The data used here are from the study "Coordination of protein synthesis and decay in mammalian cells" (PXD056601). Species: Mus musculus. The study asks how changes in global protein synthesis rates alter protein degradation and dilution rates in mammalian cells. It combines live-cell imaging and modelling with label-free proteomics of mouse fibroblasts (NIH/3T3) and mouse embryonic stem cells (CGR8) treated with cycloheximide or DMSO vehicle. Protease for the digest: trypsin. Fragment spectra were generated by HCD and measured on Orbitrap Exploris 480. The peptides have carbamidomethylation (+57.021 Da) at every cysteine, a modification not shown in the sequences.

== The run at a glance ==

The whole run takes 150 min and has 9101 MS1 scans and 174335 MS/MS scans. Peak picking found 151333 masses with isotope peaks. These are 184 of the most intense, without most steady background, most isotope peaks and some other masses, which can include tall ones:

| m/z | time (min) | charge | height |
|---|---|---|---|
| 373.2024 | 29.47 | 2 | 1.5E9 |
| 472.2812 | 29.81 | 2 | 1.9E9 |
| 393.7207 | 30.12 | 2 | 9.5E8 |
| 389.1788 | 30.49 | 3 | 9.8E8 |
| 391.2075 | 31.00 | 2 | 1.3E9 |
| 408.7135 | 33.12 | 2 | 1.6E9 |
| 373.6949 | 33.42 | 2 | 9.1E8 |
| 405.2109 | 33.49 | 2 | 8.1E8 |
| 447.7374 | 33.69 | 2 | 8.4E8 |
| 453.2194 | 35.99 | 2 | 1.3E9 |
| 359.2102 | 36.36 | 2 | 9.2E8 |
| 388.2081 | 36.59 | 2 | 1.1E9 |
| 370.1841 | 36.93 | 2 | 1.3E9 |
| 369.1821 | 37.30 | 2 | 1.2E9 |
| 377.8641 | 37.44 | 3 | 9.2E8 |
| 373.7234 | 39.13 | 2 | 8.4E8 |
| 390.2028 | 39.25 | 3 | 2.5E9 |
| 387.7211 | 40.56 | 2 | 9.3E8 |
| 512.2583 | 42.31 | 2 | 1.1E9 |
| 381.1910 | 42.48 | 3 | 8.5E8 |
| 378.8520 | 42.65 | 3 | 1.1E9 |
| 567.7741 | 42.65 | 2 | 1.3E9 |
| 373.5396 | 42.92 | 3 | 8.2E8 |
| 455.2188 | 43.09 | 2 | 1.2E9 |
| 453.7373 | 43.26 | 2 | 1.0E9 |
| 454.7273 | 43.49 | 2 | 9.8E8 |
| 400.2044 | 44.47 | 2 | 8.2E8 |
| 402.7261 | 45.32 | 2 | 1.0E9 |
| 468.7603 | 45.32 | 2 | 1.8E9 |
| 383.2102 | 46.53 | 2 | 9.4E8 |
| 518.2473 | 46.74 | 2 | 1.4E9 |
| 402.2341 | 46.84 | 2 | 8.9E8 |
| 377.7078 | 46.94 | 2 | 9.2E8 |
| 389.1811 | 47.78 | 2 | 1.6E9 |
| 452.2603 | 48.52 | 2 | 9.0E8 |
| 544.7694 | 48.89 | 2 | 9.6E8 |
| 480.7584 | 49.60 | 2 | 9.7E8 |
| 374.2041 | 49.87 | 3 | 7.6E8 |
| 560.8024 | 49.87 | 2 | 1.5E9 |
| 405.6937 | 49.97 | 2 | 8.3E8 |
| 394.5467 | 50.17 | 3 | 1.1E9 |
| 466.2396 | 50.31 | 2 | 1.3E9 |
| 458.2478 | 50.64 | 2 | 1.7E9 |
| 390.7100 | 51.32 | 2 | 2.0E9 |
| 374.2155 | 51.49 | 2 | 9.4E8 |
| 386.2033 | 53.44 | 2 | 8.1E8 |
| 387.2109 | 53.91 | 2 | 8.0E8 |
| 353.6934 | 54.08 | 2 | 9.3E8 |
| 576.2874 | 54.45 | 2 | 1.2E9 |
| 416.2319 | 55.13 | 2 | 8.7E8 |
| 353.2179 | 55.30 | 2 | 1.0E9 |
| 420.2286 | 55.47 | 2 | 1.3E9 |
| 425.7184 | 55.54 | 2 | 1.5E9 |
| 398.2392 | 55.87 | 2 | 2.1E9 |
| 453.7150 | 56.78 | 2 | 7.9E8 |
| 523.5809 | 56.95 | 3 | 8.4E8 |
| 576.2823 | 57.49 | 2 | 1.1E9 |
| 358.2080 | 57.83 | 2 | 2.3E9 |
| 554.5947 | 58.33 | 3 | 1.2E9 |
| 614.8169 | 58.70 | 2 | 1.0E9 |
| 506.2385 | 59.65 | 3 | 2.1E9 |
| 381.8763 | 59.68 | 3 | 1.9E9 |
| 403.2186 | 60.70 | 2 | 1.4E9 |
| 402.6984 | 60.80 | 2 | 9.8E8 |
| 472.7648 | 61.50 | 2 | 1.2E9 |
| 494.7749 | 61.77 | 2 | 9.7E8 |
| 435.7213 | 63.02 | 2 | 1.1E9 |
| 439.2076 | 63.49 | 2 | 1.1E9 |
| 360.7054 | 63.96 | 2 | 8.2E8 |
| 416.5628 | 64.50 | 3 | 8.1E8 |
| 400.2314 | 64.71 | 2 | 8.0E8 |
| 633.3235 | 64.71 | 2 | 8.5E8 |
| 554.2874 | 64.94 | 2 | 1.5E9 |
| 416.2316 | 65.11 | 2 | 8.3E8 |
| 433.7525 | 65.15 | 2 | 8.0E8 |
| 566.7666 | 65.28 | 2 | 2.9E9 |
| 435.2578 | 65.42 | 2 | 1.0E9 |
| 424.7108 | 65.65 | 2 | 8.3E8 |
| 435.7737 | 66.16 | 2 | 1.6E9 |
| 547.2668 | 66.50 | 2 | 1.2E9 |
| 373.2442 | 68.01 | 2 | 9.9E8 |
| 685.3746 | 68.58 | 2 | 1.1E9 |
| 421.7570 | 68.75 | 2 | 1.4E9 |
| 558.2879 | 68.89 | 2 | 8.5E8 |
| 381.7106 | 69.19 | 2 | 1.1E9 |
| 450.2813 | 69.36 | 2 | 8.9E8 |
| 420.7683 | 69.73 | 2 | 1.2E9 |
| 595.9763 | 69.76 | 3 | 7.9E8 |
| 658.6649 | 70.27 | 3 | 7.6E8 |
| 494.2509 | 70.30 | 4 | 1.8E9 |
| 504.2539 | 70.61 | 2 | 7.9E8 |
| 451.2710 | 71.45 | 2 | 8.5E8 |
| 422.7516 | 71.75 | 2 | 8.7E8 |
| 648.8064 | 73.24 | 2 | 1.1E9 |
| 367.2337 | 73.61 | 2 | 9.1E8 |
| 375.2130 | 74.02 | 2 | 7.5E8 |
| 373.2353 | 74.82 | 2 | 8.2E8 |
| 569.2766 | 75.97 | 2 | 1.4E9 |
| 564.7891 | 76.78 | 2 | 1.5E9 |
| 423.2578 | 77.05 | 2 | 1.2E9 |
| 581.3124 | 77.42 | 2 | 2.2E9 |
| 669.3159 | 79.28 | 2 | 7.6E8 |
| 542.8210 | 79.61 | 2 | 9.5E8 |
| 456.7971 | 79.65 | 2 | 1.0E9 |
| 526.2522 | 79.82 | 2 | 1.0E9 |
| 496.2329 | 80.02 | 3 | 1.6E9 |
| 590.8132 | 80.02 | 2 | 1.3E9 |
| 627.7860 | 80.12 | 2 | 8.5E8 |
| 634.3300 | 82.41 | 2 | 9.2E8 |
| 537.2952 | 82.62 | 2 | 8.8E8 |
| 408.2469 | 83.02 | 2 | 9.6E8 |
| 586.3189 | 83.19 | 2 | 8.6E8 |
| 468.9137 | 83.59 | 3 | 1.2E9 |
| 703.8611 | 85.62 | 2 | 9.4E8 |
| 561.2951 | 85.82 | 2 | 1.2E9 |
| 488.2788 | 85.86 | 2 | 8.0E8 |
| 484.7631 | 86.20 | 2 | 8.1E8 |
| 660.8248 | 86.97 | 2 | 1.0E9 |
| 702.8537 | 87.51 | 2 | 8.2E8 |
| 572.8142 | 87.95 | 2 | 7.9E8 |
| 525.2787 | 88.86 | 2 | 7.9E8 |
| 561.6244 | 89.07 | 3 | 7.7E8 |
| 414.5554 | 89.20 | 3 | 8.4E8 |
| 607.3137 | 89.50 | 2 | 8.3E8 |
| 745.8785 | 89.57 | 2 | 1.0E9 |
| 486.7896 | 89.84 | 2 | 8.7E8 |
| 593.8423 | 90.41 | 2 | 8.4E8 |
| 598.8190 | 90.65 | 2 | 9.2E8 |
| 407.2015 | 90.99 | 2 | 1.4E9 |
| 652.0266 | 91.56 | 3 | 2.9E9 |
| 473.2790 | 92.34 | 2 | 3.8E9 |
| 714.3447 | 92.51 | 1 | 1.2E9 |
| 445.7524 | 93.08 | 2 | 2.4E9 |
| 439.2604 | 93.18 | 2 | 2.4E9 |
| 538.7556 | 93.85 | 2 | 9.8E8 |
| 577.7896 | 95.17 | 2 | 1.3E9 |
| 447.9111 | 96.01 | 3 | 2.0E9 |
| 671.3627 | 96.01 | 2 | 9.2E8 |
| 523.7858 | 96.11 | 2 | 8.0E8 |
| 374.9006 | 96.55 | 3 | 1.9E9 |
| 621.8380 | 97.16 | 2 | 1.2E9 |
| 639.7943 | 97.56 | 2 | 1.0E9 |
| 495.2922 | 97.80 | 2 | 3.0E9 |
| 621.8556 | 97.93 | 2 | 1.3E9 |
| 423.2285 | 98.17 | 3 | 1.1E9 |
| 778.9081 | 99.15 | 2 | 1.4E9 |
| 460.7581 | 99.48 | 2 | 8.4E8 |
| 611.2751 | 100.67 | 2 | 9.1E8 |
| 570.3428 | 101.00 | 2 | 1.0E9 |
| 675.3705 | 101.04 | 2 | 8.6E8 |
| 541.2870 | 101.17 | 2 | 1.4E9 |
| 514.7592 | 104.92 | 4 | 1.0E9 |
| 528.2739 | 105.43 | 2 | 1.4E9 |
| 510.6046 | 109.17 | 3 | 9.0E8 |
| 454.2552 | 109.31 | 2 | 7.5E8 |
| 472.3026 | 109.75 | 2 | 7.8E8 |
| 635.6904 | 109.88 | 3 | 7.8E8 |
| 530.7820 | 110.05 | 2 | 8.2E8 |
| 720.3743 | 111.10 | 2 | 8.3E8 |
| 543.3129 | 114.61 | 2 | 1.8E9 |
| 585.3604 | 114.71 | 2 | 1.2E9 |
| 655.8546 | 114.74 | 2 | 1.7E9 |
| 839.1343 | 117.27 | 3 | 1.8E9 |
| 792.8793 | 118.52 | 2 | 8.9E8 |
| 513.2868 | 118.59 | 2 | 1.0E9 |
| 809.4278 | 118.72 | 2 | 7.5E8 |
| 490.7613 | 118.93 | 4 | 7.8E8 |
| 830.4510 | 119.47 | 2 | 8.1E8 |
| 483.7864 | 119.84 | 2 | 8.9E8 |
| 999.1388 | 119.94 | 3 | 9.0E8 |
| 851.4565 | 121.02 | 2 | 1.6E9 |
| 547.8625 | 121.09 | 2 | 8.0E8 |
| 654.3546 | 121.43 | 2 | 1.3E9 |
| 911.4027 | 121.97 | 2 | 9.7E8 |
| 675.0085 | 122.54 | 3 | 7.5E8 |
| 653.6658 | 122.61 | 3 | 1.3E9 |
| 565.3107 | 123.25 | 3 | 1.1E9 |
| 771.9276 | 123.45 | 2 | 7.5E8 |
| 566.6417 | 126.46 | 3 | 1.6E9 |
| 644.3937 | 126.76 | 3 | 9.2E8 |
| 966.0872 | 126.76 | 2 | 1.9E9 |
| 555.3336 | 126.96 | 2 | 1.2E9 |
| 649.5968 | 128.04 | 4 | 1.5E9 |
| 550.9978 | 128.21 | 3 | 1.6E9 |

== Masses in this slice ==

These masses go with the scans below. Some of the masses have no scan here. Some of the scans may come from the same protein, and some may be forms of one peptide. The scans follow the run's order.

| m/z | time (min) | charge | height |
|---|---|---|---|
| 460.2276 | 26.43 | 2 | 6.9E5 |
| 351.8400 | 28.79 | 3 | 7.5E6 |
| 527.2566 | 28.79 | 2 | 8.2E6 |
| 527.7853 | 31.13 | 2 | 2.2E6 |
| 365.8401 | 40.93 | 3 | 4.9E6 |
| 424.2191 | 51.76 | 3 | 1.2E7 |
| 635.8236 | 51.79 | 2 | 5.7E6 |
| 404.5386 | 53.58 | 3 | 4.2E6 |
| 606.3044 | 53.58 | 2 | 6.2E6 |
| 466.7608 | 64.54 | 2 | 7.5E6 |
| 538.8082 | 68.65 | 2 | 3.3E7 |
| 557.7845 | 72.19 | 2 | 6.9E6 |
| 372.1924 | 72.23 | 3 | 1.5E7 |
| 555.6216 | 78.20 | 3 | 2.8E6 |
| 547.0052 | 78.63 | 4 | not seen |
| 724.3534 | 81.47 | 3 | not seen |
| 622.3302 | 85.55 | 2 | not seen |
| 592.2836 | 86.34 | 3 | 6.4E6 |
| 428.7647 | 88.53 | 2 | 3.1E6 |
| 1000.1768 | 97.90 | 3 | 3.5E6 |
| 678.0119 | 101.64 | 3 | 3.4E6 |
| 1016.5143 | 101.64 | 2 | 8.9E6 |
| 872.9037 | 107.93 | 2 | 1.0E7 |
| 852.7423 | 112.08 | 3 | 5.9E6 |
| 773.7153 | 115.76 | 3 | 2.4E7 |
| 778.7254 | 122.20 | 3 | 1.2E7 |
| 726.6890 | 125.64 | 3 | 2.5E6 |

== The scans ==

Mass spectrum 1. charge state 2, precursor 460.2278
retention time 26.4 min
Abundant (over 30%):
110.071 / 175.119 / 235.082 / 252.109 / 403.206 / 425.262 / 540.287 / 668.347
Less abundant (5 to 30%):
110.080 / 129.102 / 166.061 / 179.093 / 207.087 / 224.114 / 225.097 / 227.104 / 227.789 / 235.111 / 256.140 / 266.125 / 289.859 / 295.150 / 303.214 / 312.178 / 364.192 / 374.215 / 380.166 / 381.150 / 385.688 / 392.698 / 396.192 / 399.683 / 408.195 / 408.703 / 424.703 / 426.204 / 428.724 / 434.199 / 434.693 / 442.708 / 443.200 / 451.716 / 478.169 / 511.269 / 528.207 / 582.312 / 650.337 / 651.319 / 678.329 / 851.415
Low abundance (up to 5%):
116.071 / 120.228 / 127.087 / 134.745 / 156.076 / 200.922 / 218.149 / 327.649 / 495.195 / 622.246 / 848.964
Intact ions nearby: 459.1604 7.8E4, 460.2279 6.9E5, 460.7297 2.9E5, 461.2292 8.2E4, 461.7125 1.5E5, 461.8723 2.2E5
Plausible peptides:
* NHQDLHR [high, 99%]
Protein: Protein FAM107B (Fam107b, Q3TGF2)
Peak labels:
immonium H	110.071
y1	175.119
a2	224.114
b2-NH3	235.082
b2	252.109
int HQ	266.125
y2-NH3	295.150
y2	312.178
b3	380.166
int HQD	381.150
y6 2+	403.206
y3	425.262
p-NH3 2+	451.716
b4-NH3	478.169
b4	495.195
y4	540.287
y5-H2O	650.337
y5-NH3	651.319
y5	668.347
Looks chimeric with: HSSSEPGDAHQAR, 3+, precursor 460.21. Ions: b2 225.097, y3 374.215, b5 528.207, y5 582.312, y8 851.415

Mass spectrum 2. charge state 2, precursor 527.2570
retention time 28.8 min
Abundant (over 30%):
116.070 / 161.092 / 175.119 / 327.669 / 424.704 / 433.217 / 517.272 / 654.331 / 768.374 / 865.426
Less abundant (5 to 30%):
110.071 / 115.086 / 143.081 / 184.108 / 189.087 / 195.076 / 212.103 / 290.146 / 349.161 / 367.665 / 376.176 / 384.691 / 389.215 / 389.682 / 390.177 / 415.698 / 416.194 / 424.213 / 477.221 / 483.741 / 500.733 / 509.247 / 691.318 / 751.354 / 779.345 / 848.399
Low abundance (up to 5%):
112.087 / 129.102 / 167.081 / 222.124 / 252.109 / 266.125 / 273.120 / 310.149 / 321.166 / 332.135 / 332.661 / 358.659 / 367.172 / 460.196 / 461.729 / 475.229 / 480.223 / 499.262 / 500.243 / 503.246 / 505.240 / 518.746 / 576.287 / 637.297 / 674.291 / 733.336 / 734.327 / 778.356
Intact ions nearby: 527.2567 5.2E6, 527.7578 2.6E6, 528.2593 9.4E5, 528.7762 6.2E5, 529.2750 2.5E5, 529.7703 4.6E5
Plausible peptides:
* STPNHQVDR [high, 99%]
Protein: Epidermal growth factor receptor kinase substrate 8 (Eps8, Q08509)
Peak labels:
immonium H	110.071
immonium R-NH3	112.087
a2	161.092
y1	175.119
int PN-CO	184.108
b2	189.087
int PN	212.103
int NH	252.109
int HQ	266.125
y2-NH3	273.120
y2	290.146
y5 2+	327.669
int PNH	349.161
y6-NH3 2+	376.176
y6 2+	384.691
y3	389.215
y7-H2O 2+	424.213
y7-NH3 2+	424.704
y7 2+	433.217
y8-NH3 2+	475.229
int PNHQ	477.221
int HQVD	480.223
y8 2+	483.741
y4-H2O	499.262
y4-NH3	500.243
y4	517.272
p-NH3 2+	518.746
int PNHQV	576.287
y5	654.331
int PNHQVD	691.318
y6-NH3	751.354
y6	768.374
y7-NH3	848.399
y7	865.426

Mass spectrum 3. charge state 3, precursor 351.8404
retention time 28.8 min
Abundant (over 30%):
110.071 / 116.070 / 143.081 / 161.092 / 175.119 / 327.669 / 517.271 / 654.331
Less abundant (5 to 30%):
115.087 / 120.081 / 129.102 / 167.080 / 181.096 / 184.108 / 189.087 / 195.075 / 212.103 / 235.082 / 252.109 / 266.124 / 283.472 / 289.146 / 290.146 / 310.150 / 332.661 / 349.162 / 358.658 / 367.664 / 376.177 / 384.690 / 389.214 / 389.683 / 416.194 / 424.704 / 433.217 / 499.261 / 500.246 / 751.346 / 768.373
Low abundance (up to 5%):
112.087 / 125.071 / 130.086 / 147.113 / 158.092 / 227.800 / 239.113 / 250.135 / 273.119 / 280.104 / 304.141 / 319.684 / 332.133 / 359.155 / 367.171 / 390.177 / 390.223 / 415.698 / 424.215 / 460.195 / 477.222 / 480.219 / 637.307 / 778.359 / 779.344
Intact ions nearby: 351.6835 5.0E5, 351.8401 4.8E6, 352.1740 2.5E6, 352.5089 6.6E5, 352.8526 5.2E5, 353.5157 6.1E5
The same neutral mass as scan 2, at another charge and at about the same time. The peaks in common include scan 2's y2, y3, y4, y5, y5 2+, y6, y6 2+ and y7 2+.
Plausible peptides:
* STPNHQVDR [high, 99%]
Protein: Epidermal growth factor receptor kinase substrate 8 (Eps8, Q08509)
Peak labels:
immonium H	110.071
immonium R-NH3	112.087
y1-NH3	158.092
a2	161.092
y1	175.119
int PN-CO	184.108
b2	189.087
int PN	212.103
y4-H2O 2+	250.135
int NH	252.109
int HQ	266.124
y2-NH3	273.119
y7 3+	289.146
y2	290.146
y5 2+	327.669
int PNH	349.162
y6-NH3 2+	376.177
y6 2+	384.690
y3	389.214
y7-H2O 2+	424.215
y7-NH3 2+	424.704
y7 2+	433.217
int PNHQ	477.222
int HQVD	480.219
y4-H2O	499.261
y4-NH3	500.246
y4	517.271
y5-NH3	637.307
y5	654.331
y6-NH3	751.346
y6	768.373

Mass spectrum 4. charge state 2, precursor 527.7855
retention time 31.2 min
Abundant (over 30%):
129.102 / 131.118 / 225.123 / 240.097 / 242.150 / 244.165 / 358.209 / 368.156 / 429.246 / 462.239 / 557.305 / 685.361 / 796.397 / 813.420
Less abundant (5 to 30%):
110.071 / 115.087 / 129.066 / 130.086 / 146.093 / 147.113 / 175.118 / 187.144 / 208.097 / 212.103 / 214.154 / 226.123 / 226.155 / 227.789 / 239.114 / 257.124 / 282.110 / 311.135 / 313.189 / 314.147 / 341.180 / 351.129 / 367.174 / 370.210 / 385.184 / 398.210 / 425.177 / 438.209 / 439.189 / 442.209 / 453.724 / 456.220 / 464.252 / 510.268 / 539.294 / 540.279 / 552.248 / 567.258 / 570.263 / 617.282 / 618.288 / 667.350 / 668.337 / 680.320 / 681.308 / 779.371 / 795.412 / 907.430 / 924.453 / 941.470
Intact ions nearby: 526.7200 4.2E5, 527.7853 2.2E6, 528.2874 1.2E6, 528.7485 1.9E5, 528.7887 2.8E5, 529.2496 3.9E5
Plausible peptides:
* LQQQQANPK [high, 99%]
Protein: URB2 ribosome biogenesis 2 homolog (S. cerevisiae) (Urb2, E9Q7L1)
Peak labels:
y1-H2O	129.102
y1-NH3	130.086
y1	147.113
int NP	212.103
a2	214.154
b2-NH3	225.123
y2-H2O	226.155
b2	242.150
y2	244.165
int QQ	257.124
int QAN	314.147
y3-NH3	341.180
y3	358.209
b3	370.210
int QQQ	385.184
y4	429.246
int QQQA	456.220
y5-NH3	540.279
y5	557.305
y6-NH3	668.337
y6	685.361
y7-NH3	796.397
y7	813.420
y8-NH3	924.453
y8	941.470

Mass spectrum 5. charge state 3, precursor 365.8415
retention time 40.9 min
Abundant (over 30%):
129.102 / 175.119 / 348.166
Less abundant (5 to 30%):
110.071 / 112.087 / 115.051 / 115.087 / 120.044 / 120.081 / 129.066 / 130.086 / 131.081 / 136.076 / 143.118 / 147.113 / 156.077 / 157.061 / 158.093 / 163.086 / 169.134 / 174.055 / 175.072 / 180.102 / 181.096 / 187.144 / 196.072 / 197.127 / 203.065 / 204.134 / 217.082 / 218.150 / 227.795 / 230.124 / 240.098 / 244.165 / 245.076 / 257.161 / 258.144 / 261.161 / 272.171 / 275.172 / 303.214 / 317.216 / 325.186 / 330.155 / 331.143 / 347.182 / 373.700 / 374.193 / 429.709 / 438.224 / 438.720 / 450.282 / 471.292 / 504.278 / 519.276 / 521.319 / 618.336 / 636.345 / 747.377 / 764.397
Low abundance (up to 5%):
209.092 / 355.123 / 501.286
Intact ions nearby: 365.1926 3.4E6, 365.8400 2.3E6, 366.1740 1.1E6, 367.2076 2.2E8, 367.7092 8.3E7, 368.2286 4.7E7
Plausible peptides:
* SDEQDAFKR [high, 99%]
Protein: a variant or close relative of Prolyl 4-hydroxylase subunit alpha-2 (P4ha2, Q60716)
Peak labels:
immonium R-NH3	112.087
immonium F	120.081
y1-NH3	158.093
a2	175.072
y1	175.119
b2	203.065
y4 2+	261.161
y2	303.214
y6-H2O 2+	373.700
y6-NH3 2+	374.193
y7-H2O 2+	438.224
y3	450.282
y4	521.319
y5-H2O	618.336
y5	636.345
y6-NH3	747.377
y6	764.397

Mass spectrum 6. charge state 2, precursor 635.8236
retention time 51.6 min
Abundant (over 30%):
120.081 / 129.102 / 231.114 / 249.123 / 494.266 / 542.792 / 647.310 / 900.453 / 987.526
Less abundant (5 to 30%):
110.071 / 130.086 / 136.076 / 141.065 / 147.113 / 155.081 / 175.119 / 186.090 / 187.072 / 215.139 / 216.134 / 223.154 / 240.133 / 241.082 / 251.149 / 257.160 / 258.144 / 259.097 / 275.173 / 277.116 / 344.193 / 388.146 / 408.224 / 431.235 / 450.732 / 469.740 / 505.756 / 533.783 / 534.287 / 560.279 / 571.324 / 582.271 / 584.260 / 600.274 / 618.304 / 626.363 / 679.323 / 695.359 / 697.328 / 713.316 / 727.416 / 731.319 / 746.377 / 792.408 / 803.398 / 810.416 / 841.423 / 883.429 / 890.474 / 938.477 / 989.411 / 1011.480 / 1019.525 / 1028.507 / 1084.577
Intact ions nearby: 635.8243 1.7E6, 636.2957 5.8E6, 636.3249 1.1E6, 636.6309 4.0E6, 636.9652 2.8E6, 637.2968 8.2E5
Plausible peptides:
* ADPPYTHTIQK [high, 99%]
Protein: Epidermal growth factor receptor kinase substrate 8 (Eps8, Q08509)
Peak labels:
immonium H	110.071
y1-H2O	129.102
y1-NH3	130.086
immonium Y	136.076
y1	147.113
b2	187.072
y2-H2O	257.160
y2-NH3	258.144
y2	275.173
y8 2+	494.266
y9-H2O 2+	533.783
y9-H2O 2+ iso1	534.287
y9 2+	542.792
int PYTHT	600.274
y5	626.363
int PPYTHT	697.328
y6	727.416
y7	890.474
y8	987.526
y9	1084.577
Looks chimeric with: EFEEESKQPGVSEQQR, 3+, precursor 636.30. Ions: y1 175.119, b2 277.116, y3 431.235, y4 560.279, y5 647.310, y6 746.377, y7 803.398, y8 900.453, y9 1028.507

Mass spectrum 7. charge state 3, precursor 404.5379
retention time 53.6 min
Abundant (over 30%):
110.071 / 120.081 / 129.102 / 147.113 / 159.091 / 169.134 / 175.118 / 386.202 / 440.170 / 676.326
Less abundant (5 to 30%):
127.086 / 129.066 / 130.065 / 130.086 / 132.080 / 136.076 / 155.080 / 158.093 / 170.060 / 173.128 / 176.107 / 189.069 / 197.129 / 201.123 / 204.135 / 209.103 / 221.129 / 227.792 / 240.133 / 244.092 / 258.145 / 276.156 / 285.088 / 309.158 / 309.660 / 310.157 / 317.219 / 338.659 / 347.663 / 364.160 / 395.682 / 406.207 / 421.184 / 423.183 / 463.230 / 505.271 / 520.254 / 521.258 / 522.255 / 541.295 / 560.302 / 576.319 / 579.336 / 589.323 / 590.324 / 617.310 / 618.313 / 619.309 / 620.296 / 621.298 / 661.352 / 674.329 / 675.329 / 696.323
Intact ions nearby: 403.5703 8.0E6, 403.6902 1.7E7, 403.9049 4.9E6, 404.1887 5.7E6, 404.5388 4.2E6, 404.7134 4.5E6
Plausible peptides:
* HAACPVLVGCK [high, 99%]
Protein: Prolyl 4-hydroxylase subunit alpha-2 (P4ha2, Q60716)
Peak labels:
immonium H	110.071
y1-H2O	129.102
y1-NH3	130.086
y1	147.113
b2	209.103
y3	364.160
b4	440.170
y4	463.230
y5	576.319
Looks chimeric with: MGPVMDR, 2+, precursor 403.19. Ions: y1 175.118, b2 189.069, y3 421.184, y4 520.254, y5 617.310, y6 674.329

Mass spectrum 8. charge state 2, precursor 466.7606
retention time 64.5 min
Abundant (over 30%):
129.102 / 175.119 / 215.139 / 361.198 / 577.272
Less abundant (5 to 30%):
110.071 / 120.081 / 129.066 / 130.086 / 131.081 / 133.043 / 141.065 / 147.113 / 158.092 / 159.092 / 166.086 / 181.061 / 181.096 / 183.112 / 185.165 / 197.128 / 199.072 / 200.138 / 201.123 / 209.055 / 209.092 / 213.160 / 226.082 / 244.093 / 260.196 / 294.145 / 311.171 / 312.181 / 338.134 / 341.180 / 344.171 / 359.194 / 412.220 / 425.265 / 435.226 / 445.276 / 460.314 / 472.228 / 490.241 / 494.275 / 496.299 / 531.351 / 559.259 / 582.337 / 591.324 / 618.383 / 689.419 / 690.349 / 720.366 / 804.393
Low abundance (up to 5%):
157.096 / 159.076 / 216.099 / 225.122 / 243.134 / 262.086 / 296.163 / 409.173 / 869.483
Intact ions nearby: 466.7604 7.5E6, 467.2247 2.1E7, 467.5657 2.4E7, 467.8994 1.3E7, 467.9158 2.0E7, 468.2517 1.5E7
Plausible peptides:
* LVEPGYVR [fairly high, 90%]
Protein: URB2 ribosome biogenesis 2 homolog (S. cerevisiae) (Urb2, E9Q7L1)
Peak labels:
y1-NH3	158.092
y1	175.119
a2	185.165
b2	213.160
y5 2+	296.163
y4	494.275
y5	591.324
y6	720.366
Looks chimeric with: ELASATVIK, 2+, precursor 466.28. Ions: y1 147.113, b2 243.134, y2 260.196, y4 460.314, y5 531.351, y6 618.383, y7 689.419

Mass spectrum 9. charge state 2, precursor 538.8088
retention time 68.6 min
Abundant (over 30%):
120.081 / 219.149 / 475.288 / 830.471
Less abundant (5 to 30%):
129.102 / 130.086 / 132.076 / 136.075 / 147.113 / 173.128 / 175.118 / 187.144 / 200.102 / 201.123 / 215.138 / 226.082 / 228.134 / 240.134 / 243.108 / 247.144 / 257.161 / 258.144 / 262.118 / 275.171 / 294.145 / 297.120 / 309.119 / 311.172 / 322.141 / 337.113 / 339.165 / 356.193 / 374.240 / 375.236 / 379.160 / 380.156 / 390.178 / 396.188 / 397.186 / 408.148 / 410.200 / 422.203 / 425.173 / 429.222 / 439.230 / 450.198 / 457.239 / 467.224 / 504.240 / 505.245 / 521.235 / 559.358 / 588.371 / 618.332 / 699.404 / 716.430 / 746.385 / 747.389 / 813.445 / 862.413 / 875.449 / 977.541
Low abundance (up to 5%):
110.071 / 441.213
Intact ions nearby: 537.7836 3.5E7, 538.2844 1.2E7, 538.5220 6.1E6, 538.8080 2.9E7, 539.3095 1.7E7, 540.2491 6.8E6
Plausible peptides:
* VFNQITVQK [high, 99%]
Protein: Epidermal growth factor receptor kinase substrate 8 (Eps8, Q08509)
Peak labels:
immonium F	120.081
y1-H2O	129.102
y1-NH3	130.086
y1	147.113
int TV-CO	173.128
int IT-CO	187.144
int TV	201.123
int IT	215.138
a2	219.149
int VQ	228.134
int NQ	243.108
b2	247.144
y2-H2O	257.161
y2-NH3	258.144
int FN	262.118
y2	275.171
int NQI	356.193
y3	374.240
int FNQ	390.178
int NQIT	457.239
y4	475.288
y5	588.371
y6-NH3	699.404
y6	716.430
y7-NH3	813.445
y7	830.471
y8	977.541

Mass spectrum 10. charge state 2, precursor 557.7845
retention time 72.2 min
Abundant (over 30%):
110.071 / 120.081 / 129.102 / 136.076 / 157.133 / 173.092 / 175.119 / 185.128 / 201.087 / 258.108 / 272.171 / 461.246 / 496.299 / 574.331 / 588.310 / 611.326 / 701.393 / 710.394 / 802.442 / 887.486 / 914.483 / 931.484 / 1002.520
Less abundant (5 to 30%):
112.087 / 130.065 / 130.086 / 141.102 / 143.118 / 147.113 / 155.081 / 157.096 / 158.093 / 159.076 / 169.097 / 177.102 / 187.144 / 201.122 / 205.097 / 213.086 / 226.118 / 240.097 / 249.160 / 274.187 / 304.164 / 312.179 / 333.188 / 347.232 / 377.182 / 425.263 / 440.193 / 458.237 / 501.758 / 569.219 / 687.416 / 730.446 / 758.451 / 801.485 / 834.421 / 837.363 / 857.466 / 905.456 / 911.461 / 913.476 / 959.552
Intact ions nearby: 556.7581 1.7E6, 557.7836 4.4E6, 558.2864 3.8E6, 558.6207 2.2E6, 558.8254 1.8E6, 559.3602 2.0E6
Plausible peptides:
* AEGFVDALHR [high, 99%]
Protein: Far upstream element (FUSE) binding protein 3 (Fubp3, Q3TIX6)
Peak labels:
immonium H	110.071
immonium R-NH3	112.087
immonium F	120.081
int AL-CO	157.133
y1-NH3	158.093
a2	173.092
y1	175.119
int GF-CO	177.102
int AL	185.128
b2	201.087
int GF	205.097
b3-H2O	240.097
b3	258.108
int GFV	304.164
y2	312.179
y3	425.263
y4	496.299
y5	611.326
y6	710.394
y7	857.466
y8	914.483
Looks chimeric with: QEAEEAKEALLQASR, 3+, precursor 558.29. Ions: y3 333.188, y4 461.246, y5 574.331, y6 687.416, y7 758.451

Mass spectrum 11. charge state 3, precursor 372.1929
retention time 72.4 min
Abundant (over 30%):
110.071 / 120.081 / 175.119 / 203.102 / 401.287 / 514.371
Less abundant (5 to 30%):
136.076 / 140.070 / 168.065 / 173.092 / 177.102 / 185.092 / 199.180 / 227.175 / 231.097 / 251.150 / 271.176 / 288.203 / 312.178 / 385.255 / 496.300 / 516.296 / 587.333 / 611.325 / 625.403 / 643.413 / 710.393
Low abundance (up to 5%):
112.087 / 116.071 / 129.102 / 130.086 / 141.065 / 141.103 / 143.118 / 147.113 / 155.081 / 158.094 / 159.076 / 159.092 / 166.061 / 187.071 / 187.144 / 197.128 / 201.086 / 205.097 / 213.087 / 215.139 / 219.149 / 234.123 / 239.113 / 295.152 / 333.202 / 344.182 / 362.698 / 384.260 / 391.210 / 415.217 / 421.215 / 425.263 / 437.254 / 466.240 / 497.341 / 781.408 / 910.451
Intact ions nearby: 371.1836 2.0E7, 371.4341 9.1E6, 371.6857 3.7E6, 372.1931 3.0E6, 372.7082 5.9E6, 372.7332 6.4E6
Same neutral mass as scan 10, in a different charge state and at about the same time. Recurring here: scan 10's b2, y1, y2, y3, y4, y5 and y6.
Plausible peptides:
* AEGFVDALHR [high, 99%]
Protein: Far upstream element (FUSE) binding protein 3 (Fubp3, Q3TIX6)
Peak labels:
immonium H	110.071
immonium R-NH3	112.087
immonium F	120.081
y1-NH3	158.094
a2	173.092
y1	175.119
b2	201.086
y2-NH3	295.152
y2	312.178
y3	425.263
y4	496.300
y5	611.325
y6	710.393
Looks chimeric with: LLHTLEGHAMPIR, 4+, precursor 372.71. Ions: b2 227.175, y2 288.203, y3 385.255, y4 516.296, y5 587.333, y7 781.408, y8 910.451

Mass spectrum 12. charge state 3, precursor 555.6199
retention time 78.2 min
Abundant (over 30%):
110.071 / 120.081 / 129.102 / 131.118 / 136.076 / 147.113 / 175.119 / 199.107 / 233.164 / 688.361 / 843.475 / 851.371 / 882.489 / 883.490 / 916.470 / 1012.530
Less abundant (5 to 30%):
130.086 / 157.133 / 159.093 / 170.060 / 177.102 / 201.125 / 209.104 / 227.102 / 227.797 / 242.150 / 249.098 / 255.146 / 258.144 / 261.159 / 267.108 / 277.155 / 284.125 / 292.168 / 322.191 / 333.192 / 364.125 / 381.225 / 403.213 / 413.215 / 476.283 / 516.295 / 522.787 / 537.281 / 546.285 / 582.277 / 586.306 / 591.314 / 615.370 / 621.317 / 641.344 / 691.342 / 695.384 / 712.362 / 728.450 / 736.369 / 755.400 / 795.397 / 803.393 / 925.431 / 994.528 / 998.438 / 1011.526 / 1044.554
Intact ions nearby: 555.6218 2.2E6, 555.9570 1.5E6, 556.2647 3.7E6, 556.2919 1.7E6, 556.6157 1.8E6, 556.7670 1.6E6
Plausible peptides:
* LQDTYKLDPDTISR [high, 99%]
Protein: Prolyl 4-hydroxylase subunit alpha-2 (P4ha2, Q60716)
Peak labels:
immonium Y	136.076
y1	175.119
b2	242.150
y4	476.283
y9 2+	522.787
y5	591.314
y6	688.361
y12 2+	712.362
y7	803.393
y8	916.470
y9	1044.554
Looks chimeric with: EHDLVLPMR, 2+, precursor 555.29. Ions: b2 267.108, y3 403.213, y4 516.295, y6 728.450, y7 843.475

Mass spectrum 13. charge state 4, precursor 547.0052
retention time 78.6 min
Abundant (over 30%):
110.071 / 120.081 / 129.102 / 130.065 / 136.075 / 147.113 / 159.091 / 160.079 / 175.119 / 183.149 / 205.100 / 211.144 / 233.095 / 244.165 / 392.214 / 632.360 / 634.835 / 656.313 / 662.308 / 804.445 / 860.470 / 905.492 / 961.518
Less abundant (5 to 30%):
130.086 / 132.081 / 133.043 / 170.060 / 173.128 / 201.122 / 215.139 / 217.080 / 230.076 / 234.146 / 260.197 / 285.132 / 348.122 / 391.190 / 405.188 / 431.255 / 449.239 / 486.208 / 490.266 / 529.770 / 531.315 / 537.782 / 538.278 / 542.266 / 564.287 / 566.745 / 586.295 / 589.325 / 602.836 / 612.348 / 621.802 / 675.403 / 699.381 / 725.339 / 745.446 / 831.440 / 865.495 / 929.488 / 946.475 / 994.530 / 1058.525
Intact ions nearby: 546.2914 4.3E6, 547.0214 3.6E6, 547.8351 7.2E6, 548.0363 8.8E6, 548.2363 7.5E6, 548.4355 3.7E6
Plausible peptides: unassigned

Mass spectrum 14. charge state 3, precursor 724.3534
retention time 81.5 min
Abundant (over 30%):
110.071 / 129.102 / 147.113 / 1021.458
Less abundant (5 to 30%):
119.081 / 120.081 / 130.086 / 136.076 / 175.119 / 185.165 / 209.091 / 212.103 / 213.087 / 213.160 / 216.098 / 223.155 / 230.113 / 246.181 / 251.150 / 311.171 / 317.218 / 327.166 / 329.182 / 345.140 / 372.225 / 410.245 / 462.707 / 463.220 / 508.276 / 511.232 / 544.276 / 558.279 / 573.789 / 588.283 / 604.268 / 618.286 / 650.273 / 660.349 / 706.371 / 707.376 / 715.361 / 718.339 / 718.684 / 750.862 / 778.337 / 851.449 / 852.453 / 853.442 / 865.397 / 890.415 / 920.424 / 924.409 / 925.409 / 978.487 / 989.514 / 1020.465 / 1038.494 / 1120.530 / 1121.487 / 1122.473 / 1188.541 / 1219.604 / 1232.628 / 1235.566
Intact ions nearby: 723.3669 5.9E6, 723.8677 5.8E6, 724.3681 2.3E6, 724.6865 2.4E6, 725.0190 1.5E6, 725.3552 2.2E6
Plausible peptides:
* EPTQSKPDLHLFQCDEVK [fairly high, 90%]
Protein: Epidermal growth factor receptor kinase substrate 8 (Eps8, Q08509)
Peak labels:
immonium H	110.071
immonium F	120.081
y1-H2O	129.102
y1-NH3	130.086
y1	147.113
b2-H2O	209.091
int TQ-H2O	212.103
int PD	213.087
int QS	216.098
int LH-CO	223.155
int TQ	230.113
y2	246.181
int LH	251.150
b6-H2O 2+	327.166
y8-NH3 2+	511.232
b10-H2O 2+	558.279
y9 2+	588.283
p-NH3 3+	718.684
y12 2+	750.862
y6	778.337
b8-H2O	865.397
y7	925.409
b9-H2O	978.487
y8-NH3	1021.458
y8	1038.494

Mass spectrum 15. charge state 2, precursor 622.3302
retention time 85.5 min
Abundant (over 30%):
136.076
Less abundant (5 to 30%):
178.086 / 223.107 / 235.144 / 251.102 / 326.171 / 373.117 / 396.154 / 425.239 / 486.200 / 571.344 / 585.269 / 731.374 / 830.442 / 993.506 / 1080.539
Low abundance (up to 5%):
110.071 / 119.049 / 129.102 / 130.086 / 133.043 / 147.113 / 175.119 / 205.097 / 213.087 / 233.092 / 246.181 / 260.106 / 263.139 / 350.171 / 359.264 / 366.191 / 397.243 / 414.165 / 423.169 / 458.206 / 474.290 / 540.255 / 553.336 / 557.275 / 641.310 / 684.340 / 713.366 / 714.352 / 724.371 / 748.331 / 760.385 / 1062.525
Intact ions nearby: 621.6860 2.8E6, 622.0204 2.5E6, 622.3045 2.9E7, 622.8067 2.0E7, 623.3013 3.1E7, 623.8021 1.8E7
Plausible peptides:
* LAPEVMEDLVK [low, 60%]
Peak labels:
y1-H2O	129.102
y1-NH3	130.086
y1	147.113
y2	246.181
y3	359.264
y4	474.290
y10-NH3 2+	557.275

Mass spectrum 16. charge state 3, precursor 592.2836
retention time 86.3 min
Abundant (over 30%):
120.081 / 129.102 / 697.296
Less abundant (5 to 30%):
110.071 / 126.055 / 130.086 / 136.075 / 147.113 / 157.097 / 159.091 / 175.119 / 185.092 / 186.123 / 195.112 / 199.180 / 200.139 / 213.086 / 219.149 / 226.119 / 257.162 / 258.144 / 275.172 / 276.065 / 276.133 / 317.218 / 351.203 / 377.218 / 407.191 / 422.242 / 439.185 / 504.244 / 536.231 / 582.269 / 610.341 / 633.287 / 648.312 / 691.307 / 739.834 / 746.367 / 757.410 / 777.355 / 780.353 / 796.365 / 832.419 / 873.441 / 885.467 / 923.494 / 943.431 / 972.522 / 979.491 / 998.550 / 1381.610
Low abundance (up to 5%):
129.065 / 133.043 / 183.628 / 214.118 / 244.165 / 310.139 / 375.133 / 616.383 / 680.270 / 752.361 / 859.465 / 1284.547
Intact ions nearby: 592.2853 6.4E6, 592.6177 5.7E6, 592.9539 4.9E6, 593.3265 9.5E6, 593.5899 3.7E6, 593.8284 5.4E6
Plausible peptides:
* AKPPPPDEFVDCFQK [high, 99%]
Protein: Epidermal growth factor receptor kinase substrate 8 (Eps8, Q08509)
Peak labels:
immonium F	120.081
y1-H2O	129.102
y1-NH3	130.086
immonium C(cam)	133.043
y1	147.113
b2	200.139
y2-H2O	257.162
y2-NH3	258.144
y2	275.172
int PPD	310.139
int VDC	375.133
b4-NH3	377.218
int PPPD	407.191
y3	422.242
int PPDE	439.185
int PPPPD	504.244
int PPPDE	536.231
y4	582.269
int PPPPDE	633.287
y5-NH3	680.270
y11 2+	691.307
y5	697.296
y12 2+	739.834
y6	796.365
b8	832.419
y7	943.431
b9	979.491
y10	1284.547
y11	1381.610

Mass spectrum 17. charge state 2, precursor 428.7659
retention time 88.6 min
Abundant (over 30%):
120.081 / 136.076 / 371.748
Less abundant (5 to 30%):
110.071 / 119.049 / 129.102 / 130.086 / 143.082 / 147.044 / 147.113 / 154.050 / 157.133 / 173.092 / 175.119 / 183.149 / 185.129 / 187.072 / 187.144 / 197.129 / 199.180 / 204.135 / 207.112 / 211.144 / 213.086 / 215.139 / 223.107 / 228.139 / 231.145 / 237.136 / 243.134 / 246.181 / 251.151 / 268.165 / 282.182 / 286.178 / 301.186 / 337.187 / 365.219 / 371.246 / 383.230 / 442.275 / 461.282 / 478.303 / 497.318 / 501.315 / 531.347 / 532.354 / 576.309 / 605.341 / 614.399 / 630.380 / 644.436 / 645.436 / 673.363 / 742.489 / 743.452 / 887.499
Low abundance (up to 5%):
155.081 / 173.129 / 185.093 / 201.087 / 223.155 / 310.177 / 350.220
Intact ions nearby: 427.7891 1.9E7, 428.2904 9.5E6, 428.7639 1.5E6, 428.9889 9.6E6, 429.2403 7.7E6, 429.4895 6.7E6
Plausible peptides:
* LELNLVR [low, 55%]
* IELTPKR [very low, 5%]
Peak labels (best match):
y1	175.119
a2	215.139
b2	243.134
y4	501.315
y5	614.399
Looks chimeric with: YAEIVHLTLPDGTKR, 4+, precursor 428.99. Ions: y4 461.282, y5 576.309, y6 673.363, y8 887.499

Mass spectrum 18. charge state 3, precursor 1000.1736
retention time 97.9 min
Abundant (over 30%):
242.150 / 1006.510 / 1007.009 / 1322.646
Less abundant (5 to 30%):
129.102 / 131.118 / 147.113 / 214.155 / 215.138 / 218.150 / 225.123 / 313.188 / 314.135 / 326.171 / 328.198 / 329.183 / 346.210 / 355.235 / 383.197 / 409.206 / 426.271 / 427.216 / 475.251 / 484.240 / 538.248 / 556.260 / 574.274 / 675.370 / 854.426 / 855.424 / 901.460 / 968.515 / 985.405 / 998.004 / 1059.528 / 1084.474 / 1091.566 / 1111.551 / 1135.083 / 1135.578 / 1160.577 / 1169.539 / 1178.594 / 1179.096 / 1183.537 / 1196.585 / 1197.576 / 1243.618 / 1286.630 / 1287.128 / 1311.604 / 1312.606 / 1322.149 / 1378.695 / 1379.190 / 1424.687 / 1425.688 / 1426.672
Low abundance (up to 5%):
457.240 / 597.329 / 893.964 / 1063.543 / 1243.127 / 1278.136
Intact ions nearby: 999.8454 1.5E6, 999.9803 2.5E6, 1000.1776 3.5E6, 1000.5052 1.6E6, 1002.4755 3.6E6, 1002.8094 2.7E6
Plausible peptides:
* IQIASESSGIPERPCVLTGTPESIEQAK selected as M+1 [fairly high, 85%]
Protein: Far upstream element (FUSE) binding protein 3 (Fubp3, Q3TIX6)
Peak labels:
y1-H2O	129.102
y1	147.113
a2	214.155
int LT	215.138
y2	218.150
b2-NH3	225.123
b2	242.150
int QIA	313.188
int PES	314.135
y3-H2O	328.198
y3-NH3	329.183
y3	346.210
b3	355.235
b4	426.271
int PESI	427.216
y4-H2O	457.240
y4	475.251
int PESIE	556.260
y6	675.370
b16-NH3 2+	854.426
b9-H2O	855.424
y8	901.460
b10-H2O	968.515
y18-NH3 2+	998.004
y18 2+	1006.510
y18 2+ iso1	1007.009
y10	1059.528
y20 2+	1091.566
y21 2+	1135.083
y21 2+ iso1	1135.578
y11	1160.577
y22 2+	1178.594
y22 2+ iso1	1179.096
b23-H2O 2+	1196.585
y23 2+	1243.127
y24 2+	1286.630
y24 2+ iso1	1287.128
y25 2+	1322.149
y25 2+ iso1	1322.646
y26 2+	1378.695
y26 2+ iso1	1379.190

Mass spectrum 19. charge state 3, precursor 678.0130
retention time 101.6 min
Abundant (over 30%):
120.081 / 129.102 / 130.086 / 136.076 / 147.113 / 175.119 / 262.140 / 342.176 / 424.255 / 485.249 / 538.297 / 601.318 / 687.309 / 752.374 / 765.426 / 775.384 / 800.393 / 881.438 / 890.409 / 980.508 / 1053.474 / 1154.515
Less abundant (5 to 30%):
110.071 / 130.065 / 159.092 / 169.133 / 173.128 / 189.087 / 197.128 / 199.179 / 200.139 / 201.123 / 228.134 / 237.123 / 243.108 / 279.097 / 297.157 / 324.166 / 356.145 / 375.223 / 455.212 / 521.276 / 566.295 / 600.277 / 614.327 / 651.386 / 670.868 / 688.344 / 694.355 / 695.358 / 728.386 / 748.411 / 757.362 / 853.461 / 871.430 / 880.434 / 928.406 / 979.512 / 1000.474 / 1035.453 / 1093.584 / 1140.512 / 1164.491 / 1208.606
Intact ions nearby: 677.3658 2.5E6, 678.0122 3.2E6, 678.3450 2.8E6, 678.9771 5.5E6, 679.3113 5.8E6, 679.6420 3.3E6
Plausible peptides:
* QNVPVINITYDSSPEEVK [high, 99%]
Protein: Epidermal growth factor receptor kinase substrate 8 (Eps8, Q08509)
Peak labels:
y1-H2O	129.102
y1-NH3	130.086
immonium Y	136.076
y1	147.113
b2	243.108
b3-H2O	324.166
b3	342.176
int PEE	356.145
y3	375.223
int PVIN	424.255
int PEEV	455.212
b5-NH3	521.276
b5	538.297
y5	601.318
b6	651.386
y6	688.344
b7	765.426
y7	775.384
y8	890.409
y9-H2O	1035.453
y9	1053.474
y10	1154.515
Looks chimeric with: AFTHTAQYDEAISDYFR, 3+, precursor 678.97. Ions: y1 175.119, y3 485.249, y4 600.277, y5 687.309, b7 757.362, y6 800.393, y7 871.430, y8 1000.474, b10 1164.491

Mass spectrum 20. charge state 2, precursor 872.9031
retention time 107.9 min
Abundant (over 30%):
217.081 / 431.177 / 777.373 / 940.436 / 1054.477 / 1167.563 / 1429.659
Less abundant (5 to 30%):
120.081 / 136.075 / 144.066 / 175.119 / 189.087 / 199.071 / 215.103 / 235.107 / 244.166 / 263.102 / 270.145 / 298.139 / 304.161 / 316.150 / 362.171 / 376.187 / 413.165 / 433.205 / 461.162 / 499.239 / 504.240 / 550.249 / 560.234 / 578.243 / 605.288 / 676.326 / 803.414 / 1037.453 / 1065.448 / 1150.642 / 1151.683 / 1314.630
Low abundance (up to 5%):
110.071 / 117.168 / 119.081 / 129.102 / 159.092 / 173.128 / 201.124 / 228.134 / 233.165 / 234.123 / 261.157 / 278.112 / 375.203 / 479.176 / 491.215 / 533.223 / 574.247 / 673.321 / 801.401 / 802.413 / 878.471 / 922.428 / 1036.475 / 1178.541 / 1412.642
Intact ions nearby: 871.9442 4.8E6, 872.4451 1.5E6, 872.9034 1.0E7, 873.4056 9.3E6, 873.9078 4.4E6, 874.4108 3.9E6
Plausible peptides:
* DTVDFLNYTATAEER [high, 99%]
Protein: Epidermal growth factor receptor kinase substrate 8 (Eps8, Q08509)
Peak labels:
immonium F	120.081
immonium Y	136.075
int TV-CO	173.128
y1	175.119
a2	189.087
b2-H2O	199.071
int TV	201.124
int VD	215.103
b2	217.081
int LN	228.134
int FL-CO	233.165
int DF-CO	235.107
int FL	261.157
int DF	263.102
int NY	278.112
b3-H2O	298.139
y2	304.161
b3	316.150
int VDF	362.171
int FLN	375.203
int DFL	376.187
b4-H2O	413.165
b4	431.177
y3	433.205
y4	504.240
a5	550.249
b5-H2O	560.234
b5	578.243
y5	605.288
b6-H2O	673.321
y6	676.326
y7	777.373
y8-H2O	922.428
y8	940.436
y9-H2O	1036.475
y9-NH3	1037.453
y9	1054.477
y10	1167.563
y11	1314.630
y12-NH3	1412.642
y12	1429.659

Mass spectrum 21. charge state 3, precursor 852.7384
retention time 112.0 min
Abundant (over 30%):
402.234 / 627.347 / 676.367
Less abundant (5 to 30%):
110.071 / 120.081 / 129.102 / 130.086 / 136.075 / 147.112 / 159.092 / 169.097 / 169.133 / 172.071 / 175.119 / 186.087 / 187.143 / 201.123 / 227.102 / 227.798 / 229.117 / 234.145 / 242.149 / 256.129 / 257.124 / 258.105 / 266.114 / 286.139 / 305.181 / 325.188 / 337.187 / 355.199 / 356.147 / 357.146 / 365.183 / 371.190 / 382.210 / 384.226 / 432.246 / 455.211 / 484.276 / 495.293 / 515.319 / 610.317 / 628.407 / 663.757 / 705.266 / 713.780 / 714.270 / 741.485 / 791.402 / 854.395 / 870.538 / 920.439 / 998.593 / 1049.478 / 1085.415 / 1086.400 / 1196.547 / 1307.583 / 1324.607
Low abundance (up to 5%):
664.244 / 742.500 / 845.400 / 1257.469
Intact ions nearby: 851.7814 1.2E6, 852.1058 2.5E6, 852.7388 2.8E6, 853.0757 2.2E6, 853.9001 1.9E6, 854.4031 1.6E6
Plausible peptides:
* NGPGFHNDMDGN[Deamidated]STIQELLIPASK [very low, 35%]
* N[Deamidated]GPGFHNDMDGNSTIQELLIPASK [very low, 30%]
* NGPGFHN[Deamidated]DMDGNSTIQELLIPASK [very low, 25%]
Protein: Far upstream element (FUSE) binding protein 3 (Fubp3, Q3TIX6)
Peak labels (best match):
immonium H	110.071
immonium F	120.081
y1-H2O	129.102
y1-NH3	130.086
y1	147.112
int PA	169.097
b2	172.071
y2	234.145
int IQ	242.149
int PAS	256.129
y3	305.181
int IQE	371.190
y4-H2O	384.226
y4	402.234
b5-H2O	455.211
int IQEL	484.276
y5	515.319
y6	628.407
b13-H2O 2+	663.757
b13-NH3 2+	664.244
b14-H2O 2+	714.270
y7	741.485
y8	870.538
y9	998.593
b10	1085.415
b23-H2O 2+	1196.547
b12	1257.469

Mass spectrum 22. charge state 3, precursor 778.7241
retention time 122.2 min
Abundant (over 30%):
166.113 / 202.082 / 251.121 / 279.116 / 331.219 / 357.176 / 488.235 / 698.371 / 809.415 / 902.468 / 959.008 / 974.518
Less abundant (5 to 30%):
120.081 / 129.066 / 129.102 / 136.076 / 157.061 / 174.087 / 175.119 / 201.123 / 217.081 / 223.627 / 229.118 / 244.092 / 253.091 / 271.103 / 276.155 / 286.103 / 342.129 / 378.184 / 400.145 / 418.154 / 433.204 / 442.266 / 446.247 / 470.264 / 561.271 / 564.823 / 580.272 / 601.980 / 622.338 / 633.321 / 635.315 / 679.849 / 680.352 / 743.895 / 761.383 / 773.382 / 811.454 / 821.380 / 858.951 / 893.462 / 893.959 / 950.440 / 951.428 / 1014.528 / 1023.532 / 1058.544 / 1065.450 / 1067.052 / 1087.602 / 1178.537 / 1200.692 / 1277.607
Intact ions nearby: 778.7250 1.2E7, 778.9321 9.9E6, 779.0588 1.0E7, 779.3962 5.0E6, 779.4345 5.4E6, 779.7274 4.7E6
Plausible peptides:
* NSSELSVMKDDVLEILDDRR [high, 99%]
Protein: Epidermal growth factor receptor kinase substrate 8 (Eps8, Q08509)
Peak labels:
y2 2+	166.113
a2	174.087
y1	175.119
int LS	201.123
b2	202.082
int SE	217.081
y3 2+	223.627
b3-H2O	271.103
y2	331.219
b4-H2O	400.145
b4	418.154
y3	446.247
y4	561.271
y9 2+	564.823
y10 2+	622.338
y11 2+	679.849
y11 2+ iso1	680.352
y12 2+	743.895
y13 2+	809.415
y14 2+	858.951
y15-H2O 2+	893.462
y15-NH3 2+	893.959
y15 2+	902.468
y16 2+	959.008
y17-H2O 2+	1014.528
y17 2+	1023.532
y18 2+	1067.052
Looks chimeric with: LDQLIYIPLPDEK, 2+, precursor 778.93. Ions: b2 229.118, y2 276.155, b3 357.176, y4 488.235, y6 698.371, y7 811.454, y8 974.518, y9 1087.602, y10 1200.692

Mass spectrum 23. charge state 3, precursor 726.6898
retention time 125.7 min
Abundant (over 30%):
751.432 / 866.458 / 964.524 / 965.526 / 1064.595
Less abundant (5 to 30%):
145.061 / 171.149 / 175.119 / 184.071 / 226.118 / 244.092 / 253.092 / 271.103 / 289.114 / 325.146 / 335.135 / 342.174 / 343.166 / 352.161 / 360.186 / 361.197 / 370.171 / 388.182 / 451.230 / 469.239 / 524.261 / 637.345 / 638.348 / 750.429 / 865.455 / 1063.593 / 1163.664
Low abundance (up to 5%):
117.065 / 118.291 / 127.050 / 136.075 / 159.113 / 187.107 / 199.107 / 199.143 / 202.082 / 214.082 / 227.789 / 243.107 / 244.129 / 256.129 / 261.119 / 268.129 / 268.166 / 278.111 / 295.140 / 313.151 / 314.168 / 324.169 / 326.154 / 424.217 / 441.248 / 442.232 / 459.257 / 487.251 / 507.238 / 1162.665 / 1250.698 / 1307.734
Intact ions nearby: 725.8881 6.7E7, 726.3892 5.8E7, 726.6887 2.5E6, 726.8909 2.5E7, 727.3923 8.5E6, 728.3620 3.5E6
Plausible peptides:
* NSSELSVMKDDVLEILDDR [low, 60%]
Protein: Epidermal growth factor receptor kinase substrate 8 (Eps8, Q08509), if the peptide is right
Peak labels:
y1	175.119
b2-H2O	184.071
b2	202.082
a3	261.119
b3-H2O	271.103
b3	289.114
Looks chimeric with: GSGSVVVDLLYWR, 2+, precursor 725.89. Ions: b2 145.061, y2 361.197, b5 388.182, b6 487.251, y3 524.261, y4 637.345, y5 750.429, y6 865.455, y7 964.524, y8 1063.593, y9 1162.665

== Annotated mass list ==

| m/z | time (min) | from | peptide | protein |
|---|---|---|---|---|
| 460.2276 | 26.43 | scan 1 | NHQDLHR | Fam107b |
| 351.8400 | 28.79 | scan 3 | STPNHQVDR | Eps8 |
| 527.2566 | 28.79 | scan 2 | STPNHQVDR | Eps8 |
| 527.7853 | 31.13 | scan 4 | LQQQQANPK | Urb2 |
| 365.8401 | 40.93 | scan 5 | SDEQDAFKR | a variant or close relative of P4ha2 |
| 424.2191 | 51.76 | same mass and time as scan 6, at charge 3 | ADPPYTHTIQK | Eps8 |
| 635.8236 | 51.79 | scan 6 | ADPPYTHTIQK | Eps8 |
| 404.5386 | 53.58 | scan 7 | HAACPVLVGCK | P4ha2 |
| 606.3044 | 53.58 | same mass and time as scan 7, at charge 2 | HAACPVLVGCK | P4ha2 |
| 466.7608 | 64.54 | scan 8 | LVEPGYVR | Urb2 |
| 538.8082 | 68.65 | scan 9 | VFNQITVQK | Eps8 |
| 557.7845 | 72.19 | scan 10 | AEGFVDALHR | Fubp3 |
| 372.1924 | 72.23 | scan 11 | AEGFVDALHR | Fubp3 |
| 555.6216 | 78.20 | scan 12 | LQDTYKLDPDTISR | P4ha2 |
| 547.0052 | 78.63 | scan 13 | no label | - |
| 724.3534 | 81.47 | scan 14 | EPTQSKPDLHLFQCDEVK | Eps8 |
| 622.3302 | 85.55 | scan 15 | LAPEVMEDLVK (uncertain) | - |
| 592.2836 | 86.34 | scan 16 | AKPPPPDEFVDCFQK | Eps8 |
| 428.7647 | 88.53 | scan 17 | LELNLVR (uncertain) | - |
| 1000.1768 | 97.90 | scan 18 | IQIASESSGIPERPCVLTGTPESIEQAK selected as M+1 | Fubp3 |
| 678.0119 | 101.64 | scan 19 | QNVPVINITYDSSPEEVK | Eps8 |
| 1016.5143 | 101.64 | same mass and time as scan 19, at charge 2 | QNVPVINITYDSSPEEVK | Eps8 |
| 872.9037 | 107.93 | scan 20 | DTVDFLNYTATAEER | Eps8 |
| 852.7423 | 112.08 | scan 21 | NGPGFHNDMDGN[Deamidated]STIQELLIPASK (site uncertain) | Fubp3 |
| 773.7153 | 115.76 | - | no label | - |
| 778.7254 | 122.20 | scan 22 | NSSELSVMKDDVLEILDDRR | Eps8 |
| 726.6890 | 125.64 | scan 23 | NSSELSVMKDDVLEILDDR (uncertain) | Eps8, if the peptide is right |

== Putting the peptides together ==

- Scans 2, 3, 6, 9, 14, 16, 19, 20 and 22: 8 peptides of Epidermal growth factor receptor kinase substrate 8 (Eps8, Q08509). These scans cover residues 155-172, 320-334, 389-403, 514-522, 545-564, 597-607, 713-730 and 772-780 of its 821 residues. Scan 23 may belong here too.
- Scans 4 and 8: 2 peptides of URB2 ribosome biogenesis 2 homolog (S. cerevisiae) (Urb2, E9Q7L1). These scans cover residues 183-191 and 285-292 of its 1524 residues.
- Scans 5, 7 and 12: 3 peptides of Prolyl 4-hydroxylase subunit alpha-2 (P4ha2, Q60716) or of its close relatives.
- Scans 10, 11, 18 and 21: 3 peptides of Far upstream element (FUSE) binding protein 3 (Fubp3, Q3TIX6). These scans cover residues 16-25, 111-138 and 150-173 of its 575 residues.